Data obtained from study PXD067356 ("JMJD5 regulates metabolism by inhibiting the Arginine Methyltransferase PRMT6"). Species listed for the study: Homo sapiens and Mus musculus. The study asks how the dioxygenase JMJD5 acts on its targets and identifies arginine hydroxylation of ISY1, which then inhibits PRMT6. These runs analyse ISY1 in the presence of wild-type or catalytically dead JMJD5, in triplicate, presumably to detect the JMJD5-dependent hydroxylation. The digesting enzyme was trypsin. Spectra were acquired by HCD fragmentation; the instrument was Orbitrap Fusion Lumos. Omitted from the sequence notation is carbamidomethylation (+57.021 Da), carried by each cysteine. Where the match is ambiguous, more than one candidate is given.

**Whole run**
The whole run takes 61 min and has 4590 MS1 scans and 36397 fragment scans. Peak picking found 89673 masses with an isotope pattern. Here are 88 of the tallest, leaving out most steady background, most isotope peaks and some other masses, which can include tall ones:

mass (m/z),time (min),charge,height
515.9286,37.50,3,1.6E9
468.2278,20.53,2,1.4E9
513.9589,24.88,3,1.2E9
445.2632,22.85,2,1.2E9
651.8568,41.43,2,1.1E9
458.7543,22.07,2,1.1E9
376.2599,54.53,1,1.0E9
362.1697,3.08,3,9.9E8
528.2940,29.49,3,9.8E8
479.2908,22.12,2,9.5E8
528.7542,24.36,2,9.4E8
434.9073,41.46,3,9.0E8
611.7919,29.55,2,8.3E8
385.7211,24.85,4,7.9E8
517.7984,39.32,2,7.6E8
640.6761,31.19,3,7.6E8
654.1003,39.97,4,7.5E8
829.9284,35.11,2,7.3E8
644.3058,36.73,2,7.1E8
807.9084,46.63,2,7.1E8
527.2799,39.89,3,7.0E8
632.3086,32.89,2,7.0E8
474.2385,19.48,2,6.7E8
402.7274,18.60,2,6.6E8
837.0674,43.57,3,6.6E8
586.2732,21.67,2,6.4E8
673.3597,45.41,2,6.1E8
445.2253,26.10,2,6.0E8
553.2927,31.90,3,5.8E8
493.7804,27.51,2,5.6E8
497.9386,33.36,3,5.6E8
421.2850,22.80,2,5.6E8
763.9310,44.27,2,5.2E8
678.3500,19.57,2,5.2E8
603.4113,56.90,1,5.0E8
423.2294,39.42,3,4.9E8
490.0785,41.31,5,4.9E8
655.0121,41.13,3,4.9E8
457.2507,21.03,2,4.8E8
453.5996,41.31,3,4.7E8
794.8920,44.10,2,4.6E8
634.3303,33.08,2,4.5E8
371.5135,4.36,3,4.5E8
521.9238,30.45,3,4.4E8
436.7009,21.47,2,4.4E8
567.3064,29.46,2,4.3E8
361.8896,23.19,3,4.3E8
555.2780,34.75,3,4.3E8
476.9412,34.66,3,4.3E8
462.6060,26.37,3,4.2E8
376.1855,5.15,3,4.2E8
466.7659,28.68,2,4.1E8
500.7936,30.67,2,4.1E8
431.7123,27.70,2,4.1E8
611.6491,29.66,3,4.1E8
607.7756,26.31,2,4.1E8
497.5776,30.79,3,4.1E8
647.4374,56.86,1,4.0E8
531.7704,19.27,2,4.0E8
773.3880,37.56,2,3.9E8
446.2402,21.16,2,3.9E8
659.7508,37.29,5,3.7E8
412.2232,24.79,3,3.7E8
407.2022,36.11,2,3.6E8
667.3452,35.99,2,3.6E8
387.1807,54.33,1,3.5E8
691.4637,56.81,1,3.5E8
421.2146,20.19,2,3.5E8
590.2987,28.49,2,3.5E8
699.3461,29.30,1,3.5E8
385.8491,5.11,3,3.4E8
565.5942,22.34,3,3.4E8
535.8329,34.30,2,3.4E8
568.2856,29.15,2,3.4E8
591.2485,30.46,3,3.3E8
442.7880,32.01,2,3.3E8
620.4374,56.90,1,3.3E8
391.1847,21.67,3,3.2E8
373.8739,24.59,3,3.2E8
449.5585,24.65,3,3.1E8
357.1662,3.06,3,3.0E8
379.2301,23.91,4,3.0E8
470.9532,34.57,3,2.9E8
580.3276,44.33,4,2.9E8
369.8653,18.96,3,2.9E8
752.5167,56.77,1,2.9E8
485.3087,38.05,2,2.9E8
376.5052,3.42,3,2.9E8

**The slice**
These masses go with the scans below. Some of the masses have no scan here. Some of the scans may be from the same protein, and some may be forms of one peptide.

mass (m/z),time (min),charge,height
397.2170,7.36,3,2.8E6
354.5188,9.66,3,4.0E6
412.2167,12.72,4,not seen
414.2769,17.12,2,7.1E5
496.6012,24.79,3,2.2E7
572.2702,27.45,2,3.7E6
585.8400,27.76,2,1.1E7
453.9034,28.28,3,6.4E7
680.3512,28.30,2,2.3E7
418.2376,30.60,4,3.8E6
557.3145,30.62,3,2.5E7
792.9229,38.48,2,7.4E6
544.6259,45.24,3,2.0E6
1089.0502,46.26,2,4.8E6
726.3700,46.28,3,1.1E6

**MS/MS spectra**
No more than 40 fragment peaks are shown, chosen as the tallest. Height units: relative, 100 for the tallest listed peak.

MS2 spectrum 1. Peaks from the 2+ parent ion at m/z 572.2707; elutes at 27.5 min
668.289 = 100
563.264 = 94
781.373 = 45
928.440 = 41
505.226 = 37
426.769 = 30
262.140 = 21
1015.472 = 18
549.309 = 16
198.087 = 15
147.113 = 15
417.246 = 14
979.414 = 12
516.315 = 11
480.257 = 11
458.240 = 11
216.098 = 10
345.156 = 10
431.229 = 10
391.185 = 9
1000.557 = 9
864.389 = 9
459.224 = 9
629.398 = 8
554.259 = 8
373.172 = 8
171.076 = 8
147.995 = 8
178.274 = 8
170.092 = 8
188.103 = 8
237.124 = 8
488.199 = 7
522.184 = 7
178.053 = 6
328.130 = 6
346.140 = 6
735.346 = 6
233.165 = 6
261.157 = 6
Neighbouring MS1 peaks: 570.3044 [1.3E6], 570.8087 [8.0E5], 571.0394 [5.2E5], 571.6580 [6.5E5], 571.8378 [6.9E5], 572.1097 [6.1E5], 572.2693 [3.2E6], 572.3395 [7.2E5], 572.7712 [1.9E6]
Suggested sequence: QSFLYNEDK (prob. 0.99)
From: O(6)-methylguanine-induced apoptosis 2 (STPG1, Q5TH74)
Marked peaks: y(5) at 668.29, precursor-H2O²⁺ at 563.26, y(6) at 781.37, y(7) at 928.44, y(4) at 505.23, y(2) at 262.14, y(8) at 1015.47, b(2)-H2O at 198.09, y(1) at 147.11, b(8)-H2O at 979.41, b(4)-H2O at 458.24, b(2) at 216.10, b(3)-H2O at 345.16, y(3) at 391.19, b(7)-H2O at 864.39, b(4)-NH3 at 459.22, y(3)-H2O at 373.17, a(2) at 188.10, y(4)-NH3 at 488.20, int. YNED at 522.18, b(3)-NH3 at 346.14, b(6)-H2O at 735.35

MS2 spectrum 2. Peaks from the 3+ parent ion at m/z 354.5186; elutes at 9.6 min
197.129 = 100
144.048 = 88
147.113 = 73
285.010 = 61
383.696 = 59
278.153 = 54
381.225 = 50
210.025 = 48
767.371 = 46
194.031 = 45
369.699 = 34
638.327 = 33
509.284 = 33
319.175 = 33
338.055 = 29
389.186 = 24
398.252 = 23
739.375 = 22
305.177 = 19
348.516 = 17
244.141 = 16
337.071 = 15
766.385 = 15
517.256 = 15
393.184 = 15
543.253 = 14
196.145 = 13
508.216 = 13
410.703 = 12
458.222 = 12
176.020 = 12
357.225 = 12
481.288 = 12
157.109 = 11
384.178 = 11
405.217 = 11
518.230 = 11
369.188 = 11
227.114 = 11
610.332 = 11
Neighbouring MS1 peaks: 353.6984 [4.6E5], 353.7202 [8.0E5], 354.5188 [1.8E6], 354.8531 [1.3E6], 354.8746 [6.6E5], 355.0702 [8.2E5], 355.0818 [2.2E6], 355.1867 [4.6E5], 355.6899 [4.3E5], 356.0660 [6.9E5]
Suggested sequence: QIRQEEMK (prob. 0.99)
From: Kinesin-like protein KIF20A (KIF20A, O95235)
Marked peaks: y(1) at 147.11, b(6)-H2O²⁺ at 383.70, y(2) at 278.15, b(3)-NH3 at 381.23, b(6)-NH3 at 767.37, b(5)-NH3 at 638.33, b(4)-NH3 at 509.28, b(5)-H2O²⁺ at 319.18, y(3)-H2O at 389.19, b(3) at 398.25, precursor-H2O³⁺ at 348.52, b(6)-H2O at 766.39, int. RQEE at 543.25, y(6)²⁺ at 410.70, b(7)²⁺ at 458.22, y(4)-H2O at 518.23

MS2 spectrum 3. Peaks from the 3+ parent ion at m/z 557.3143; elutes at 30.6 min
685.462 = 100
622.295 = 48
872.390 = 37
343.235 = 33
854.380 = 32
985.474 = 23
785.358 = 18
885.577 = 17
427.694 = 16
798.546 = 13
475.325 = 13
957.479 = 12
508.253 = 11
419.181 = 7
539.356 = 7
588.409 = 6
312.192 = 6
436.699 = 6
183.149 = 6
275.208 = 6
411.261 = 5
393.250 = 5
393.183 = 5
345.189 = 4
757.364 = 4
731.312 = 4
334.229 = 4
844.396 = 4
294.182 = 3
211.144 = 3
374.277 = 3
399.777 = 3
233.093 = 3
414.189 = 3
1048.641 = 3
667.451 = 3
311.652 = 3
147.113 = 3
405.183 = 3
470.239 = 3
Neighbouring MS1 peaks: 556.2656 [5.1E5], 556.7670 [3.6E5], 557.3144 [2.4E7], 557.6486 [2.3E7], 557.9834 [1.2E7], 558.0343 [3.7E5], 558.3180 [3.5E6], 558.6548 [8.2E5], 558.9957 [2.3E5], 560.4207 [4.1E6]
Suggested sequence: RSTYNYSLPITVKK (prob. 0.99)
From: General transcription factor 3C polypeptide 5 (GTF3C5, Q9Y5Q8)
Marked peaks: y(6) at 685.46, b(5) at 622.30, b(7) at 872.39, y(6)²⁺ at 343.24, b(7)-H2O at 854.38, b(8) at 985.47, b(6) at 785.36, y(8) at 885.58, b(7)-H2O²⁺ at 427.69, y(7) at 798.55, y(4) at 475.33, a(8) at 957.48, b(4) at 508.25, int. PITVK at 539.36, y(5) at 588.41, int. PIT at 312.19, b(7)²⁺ at 436.70, int. LP-CO at 183.15, y(2) at 275.21, int. SLPI at 411.26, b(6)²⁺ at 393.18, b(3) at 345.19, a(6) at 757.36, y(6)-H2O²⁺ at 334.23, a(7) at 844.40, int. PIT-H2O at 294.18, int. LP at 211.14, y(3) at 374.28, y(7)²⁺ at 399.78, y(9) at 1048.64, y(6)-H2O at 667.45, b(5)²⁺ at 311.65, y(1) at 147.11

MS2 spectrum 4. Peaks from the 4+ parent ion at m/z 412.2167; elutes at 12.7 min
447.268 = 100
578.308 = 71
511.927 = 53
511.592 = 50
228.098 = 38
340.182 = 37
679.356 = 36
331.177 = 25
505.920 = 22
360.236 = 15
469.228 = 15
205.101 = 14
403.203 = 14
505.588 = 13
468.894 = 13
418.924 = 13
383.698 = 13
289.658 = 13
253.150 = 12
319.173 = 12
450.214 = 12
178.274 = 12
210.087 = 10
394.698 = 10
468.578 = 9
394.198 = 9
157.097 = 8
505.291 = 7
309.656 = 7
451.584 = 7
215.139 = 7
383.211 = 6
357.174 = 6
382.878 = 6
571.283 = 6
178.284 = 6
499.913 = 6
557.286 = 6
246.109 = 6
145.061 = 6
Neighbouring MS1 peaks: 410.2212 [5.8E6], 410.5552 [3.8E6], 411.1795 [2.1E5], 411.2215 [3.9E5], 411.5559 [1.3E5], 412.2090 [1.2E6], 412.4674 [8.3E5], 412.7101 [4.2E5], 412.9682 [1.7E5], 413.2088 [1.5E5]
Suggested sequence: unassigned

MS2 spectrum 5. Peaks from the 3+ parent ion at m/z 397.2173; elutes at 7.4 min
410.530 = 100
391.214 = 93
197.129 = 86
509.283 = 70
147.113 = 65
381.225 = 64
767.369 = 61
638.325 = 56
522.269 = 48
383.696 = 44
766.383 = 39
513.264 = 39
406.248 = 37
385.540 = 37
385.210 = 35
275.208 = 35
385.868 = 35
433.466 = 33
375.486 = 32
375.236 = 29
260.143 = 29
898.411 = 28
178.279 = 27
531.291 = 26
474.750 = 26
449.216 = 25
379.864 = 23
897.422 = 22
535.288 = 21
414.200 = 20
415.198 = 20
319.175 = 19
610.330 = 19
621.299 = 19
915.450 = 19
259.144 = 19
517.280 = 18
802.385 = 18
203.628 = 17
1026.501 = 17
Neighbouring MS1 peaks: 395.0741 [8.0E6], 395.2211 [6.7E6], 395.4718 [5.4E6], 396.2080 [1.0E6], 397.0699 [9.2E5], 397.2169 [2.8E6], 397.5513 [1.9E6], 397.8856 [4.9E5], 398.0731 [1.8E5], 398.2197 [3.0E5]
Relative to scan 2, the neutral mass is about 128.10 Da heavier. The peaks in common include that scan's y(1). Shifted by that mass, divided by the ion's charge: that scan's b(7)²⁺ to 522.27 (b(8)²⁺ here), y(2) to 406.25 (y(3) here), y(6)²⁺ to 474.75 (y(7)²⁺ here).
Suggested sequence: QIRQEEMKK (prob. 0.99)
From: Kinesin-like protein KIF20A (KIF20A, O95235)
Marked peaks: precursor-H2O³⁺ at 391.21, b(4)-NH3 at 509.28, y(1) at 147.11, b(3)-NH3 at 381.23, b(6)-NH3 at 767.37, b(5)-NH3 at 638.33, b(8)²⁺ at 522.27, b(6)-H2O²⁺ at 383.70, b(6)-H2O at 766.38, b(8)-H2O²⁺ at 513.26, y(3) at 406.25, y(2) at 275.21, int. MK at 260.14, b(7)-NH3 at 898.41, y(8)²⁺ at 531.29, y(7)²⁺ at 474.75, b(7)-H2O²⁺ at 449.22, b(7)-H2O at 897.42, y(4) at 535.29, b(5)-H2O²⁺ at 319.18, y(4)-H2O²⁺ at 259.14, y(4)-H2O at 517.28, y(3)²⁺ at 203.63, b(8)-NH3 at 1026.50

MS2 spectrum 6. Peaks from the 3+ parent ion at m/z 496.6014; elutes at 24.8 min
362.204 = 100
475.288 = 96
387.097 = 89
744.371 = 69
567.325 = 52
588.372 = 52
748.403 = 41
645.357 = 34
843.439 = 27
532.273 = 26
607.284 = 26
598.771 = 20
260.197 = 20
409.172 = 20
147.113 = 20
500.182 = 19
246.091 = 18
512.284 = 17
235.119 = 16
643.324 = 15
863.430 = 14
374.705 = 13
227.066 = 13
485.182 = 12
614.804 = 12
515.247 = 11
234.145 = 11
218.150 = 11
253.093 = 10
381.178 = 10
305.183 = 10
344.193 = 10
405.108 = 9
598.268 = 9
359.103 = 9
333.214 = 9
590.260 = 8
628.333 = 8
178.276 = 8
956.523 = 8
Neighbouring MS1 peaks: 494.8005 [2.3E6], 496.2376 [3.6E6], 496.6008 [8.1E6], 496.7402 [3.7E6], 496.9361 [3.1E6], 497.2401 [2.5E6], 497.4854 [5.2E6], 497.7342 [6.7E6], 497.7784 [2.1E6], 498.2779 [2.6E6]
Suggested sequence: KTSSQLVTMHDLK (prob. 0.99)
From: General transcription factor 3C polypeptide 5 (GTF3C5, Q9Y5Q8)
Marked peaks: y(6) at 744.37, b(6) at 645.36, y(7) at 843.44, b(5) at 532.27, y(2) at 260.20, y(1) at 147.11, y(4) at 512.28, y(5) at 643.32, int. TMHD at 485.18, b(11)²⁺ at 614.80, b(5)-NH3 at 515.25, b(6)-NH3 at 628.33, y(8) at 956.52

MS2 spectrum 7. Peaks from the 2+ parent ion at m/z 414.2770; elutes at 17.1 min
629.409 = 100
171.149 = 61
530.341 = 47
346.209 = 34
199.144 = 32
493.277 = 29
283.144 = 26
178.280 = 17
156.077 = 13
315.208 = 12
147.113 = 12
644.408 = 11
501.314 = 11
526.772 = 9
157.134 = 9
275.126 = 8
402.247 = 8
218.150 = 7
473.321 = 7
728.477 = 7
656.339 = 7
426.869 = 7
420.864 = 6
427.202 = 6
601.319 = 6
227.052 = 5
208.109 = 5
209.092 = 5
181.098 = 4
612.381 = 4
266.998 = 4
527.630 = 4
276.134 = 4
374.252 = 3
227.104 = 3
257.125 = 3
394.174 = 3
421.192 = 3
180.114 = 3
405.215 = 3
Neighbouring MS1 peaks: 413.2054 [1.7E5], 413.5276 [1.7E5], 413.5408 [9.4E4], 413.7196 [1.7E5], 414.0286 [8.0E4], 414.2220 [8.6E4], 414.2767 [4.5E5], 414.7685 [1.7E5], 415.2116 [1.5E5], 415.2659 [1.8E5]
Suggested sequence: VVVGVARK (prob. 0.99)
From: PHD finger protein 3 (PHF3, Q92576)
Marked peaks: y(6) at 629.41, a(2) at 171.15, y(5) at 530.34, b(2) at 199.14, y(6)²⁺ at 315.21, y(1) at 147.11, y(4) at 473.32, y(7) at 728.48, y(6)-NH3 at 612.38, y(3) at 374.25

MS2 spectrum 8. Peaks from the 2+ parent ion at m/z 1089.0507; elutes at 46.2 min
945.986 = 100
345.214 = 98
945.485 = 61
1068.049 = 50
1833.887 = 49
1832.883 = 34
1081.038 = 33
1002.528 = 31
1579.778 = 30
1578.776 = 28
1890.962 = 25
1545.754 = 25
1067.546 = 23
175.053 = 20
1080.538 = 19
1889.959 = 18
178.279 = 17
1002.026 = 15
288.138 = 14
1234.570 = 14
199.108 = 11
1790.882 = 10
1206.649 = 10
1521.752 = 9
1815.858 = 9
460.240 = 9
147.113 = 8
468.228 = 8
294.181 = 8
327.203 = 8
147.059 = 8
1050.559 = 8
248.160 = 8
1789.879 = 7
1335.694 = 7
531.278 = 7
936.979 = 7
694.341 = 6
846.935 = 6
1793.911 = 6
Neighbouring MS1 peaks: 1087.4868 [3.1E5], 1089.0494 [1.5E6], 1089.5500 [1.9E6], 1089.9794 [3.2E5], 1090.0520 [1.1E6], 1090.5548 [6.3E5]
Suggested sequence: [Carbamyl]-MLPTLGGEEGVSRIYADPTK (prob. 0.90)
From: General transcription factor 3C polypeptide 5 (GTF3C5, Q9Y5Q8)
Marked peaks: y(18)²⁺ iso1 at 945.99, y(3) at 345.21, y(18)²⁺ at 945.49, b(17) iso1 at 1833.89, b(17) at 1832.88, precursor-NH3²⁺ iso1 at 1081.04, y(19)²⁺ iso1 at 1002.53, y(15) iso1 at 1579.78, y(15) at 1578.78, y(18) iso1 at 1890.96, b(1) at 175.05, precursor-NH3²⁺ at 1080.54, y(18) at 1889.96, y(19)²⁺ at 1002.03, b(2) at 288.14, int. PT at 199.11, y(11) at 1206.65, y(14) at 1521.75, b(17)-NH3 at 1815.86, y(4) at 460.24, y(1) at 147.11, b(4)-H2O at 468.23, y(3)-H2O at 327.20, a(1) at 147.06, y(9) at 1050.56, y(2) at 248.16, y(12) at 1335.69, y(5) at 531.28, y(18)-NH3²⁺ at 936.98, y(6) at 694.34

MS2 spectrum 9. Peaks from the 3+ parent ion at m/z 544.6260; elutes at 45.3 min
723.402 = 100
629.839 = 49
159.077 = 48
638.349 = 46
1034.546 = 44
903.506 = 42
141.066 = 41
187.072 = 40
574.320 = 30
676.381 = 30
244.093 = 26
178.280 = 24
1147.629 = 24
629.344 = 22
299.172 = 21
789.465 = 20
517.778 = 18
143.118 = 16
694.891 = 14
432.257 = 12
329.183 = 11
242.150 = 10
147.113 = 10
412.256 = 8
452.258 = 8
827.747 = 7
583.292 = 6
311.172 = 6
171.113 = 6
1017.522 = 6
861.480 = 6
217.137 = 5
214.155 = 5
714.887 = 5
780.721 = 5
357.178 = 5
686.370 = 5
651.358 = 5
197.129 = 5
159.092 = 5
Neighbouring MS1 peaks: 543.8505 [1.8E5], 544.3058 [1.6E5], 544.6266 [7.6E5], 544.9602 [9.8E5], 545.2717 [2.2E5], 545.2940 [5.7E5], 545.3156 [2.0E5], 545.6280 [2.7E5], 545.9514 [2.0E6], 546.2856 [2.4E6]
Suggested sequence: GEGLQLMNLMLREK (prob. 0.99)
From: Beta-catenin-like protein 1 (CTNNBL1, Q8WYA6)
Marked peaks: y(12)²⁺ at 723.40, y(10)-NH3²⁺ at 629.84, a(2) at 159.08, y(10)²⁺ at 638.35, y(8) at 1034.55, y(7) at 903.51, b(2) at 187.07, y(9)²⁺ at 574.32, y(5) at 676.38, b(3) at 244.09, y(9) at 1147.63, y(10)-H2O²⁺ at 629.34, int. GLQ at 299.17, y(6) at 789.47, y(8)²⁺ at 517.78, int. GL-CO at 143.12, y(11)²⁺ at 694.89, y(3) at 432.26, a(4) at 329.18, int. LQ at 242.15, y(1) at 147.11, int. GLQL at 412.26, y(7)²⁺ at 452.26, int. GL at 171.11, y(8)-NH3 at 1017.52, int. LQ-CO at 214.16, y(12)-NH3²⁺ at 714.89, b(4) at 357.18

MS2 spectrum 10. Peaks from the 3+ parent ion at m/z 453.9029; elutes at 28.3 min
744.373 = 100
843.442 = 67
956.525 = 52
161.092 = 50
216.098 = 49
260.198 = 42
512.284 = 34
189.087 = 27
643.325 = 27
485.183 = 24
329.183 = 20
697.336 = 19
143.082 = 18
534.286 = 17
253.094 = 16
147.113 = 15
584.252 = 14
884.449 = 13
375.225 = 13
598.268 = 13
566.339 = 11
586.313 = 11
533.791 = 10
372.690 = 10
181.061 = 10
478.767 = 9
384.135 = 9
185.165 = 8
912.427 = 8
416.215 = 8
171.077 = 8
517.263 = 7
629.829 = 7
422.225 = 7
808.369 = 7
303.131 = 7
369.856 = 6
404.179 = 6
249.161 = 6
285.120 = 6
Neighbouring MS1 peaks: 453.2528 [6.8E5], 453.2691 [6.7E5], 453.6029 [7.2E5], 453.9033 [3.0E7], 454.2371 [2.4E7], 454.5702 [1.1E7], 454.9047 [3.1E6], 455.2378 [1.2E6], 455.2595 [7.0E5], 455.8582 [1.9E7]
Relative to scan 6, this peptide measures about 128.10 Da lighter. The peaks in common include that scan's y(1), y(2), y(4), y(5), y(6), y(7) and y(8). Moved by the same mass: that scan's b(5) to 404.18 (b(4) here), b(6) to 517.26 (b(5) here).
Suggested sequence: TSSQLVTMHDLK (prob. 0.99)
From: General transcription factor 3C polypeptide 5 (GTF3C5, Q9Y5Q8)
Marked peaks: y(6) at 744.37, y(7) at 843.44, y(8) at 956.53, a(2) at 161.09, int. SQ at 216.10, y(2) at 260.20, y(4) at 512.28, b(2) at 189.09, y(5) at 643.33, int. TMHD at 485.18, int. SQL at 329.18, y(9)-NH3²⁺ at 534.29, int. HD at 253.09, y(1) at 147.11, y(3) at 375.23, y(10)²⁺ at 586.31, y(9)-H2O²⁺ at 533.79, y(6)²⁺ at 372.69, y(8)²⁺ at 478.77, int. MHD at 384.14, int. SSQL at 416.22, b(2)-H2O at 171.08, b(5) at 517.26, y(11)²⁺ at 629.83, y(7)²⁺ at 422.23, int. SSQ at 303.13, b(4) at 404.18, int. SSQ-H2O at 285.12

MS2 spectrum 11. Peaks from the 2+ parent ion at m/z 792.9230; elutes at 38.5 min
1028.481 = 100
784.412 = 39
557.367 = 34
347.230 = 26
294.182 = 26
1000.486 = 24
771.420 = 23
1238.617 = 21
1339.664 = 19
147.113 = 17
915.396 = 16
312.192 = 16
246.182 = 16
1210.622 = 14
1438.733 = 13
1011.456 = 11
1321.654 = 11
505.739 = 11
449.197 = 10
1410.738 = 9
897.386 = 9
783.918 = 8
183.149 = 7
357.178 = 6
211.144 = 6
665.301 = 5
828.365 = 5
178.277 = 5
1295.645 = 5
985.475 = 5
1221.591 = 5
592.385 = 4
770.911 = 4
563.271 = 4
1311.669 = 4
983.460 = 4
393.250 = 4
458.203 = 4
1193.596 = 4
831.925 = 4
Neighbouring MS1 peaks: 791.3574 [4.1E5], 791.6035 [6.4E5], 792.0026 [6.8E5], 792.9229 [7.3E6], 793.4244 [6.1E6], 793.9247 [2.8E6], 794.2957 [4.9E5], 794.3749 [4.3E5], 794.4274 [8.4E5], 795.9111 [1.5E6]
Suggested sequence: no confident match

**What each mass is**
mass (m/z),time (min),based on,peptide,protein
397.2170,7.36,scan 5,QIRQEEMKK,KIF20A
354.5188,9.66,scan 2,QIRQEEMK,KIF20A
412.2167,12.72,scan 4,no label,-
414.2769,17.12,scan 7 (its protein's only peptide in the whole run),VVVGVARK,PHF3 (rests on one peptide)
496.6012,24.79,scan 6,KTSSQLVTMHDLK,GTF3C5
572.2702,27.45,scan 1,QSFLYNEDK,STPG1
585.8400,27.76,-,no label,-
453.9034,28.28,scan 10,TSSQLVTMHDLK,GTF3C5
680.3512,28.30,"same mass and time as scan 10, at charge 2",TSSQLVTMHDLK,GTF3C5
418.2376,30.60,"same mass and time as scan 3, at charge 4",RSTYNYSLPITVKK,GTF3C5
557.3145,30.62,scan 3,RSTYNYSLPITVKK,GTF3C5
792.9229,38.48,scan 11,no label,-
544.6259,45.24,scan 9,GEGLQLMNLMLREK,CTNNBL1
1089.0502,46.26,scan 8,[Carbamyl]-MLPTLGGEEGVSRIYADPTK,GTF3C5
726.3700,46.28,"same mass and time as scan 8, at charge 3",[Carbamyl]-MLPTLGGEEGVSRIYADPTK,GTF3C5

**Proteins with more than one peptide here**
- Scans 2 and 5: 2 peptides of Kinesin-like protein KIF20A (KIF20A, O95235). These scans cover residues 216-224 of its 890 residues.
- Scans 3, 6, 8 and 10: 4 peptides of General transcription factor 3C polypeptide 5 (GTF3C5, Q9Y5Q8). These scans cover residues 39-58 and 342-367 of its 519 residues.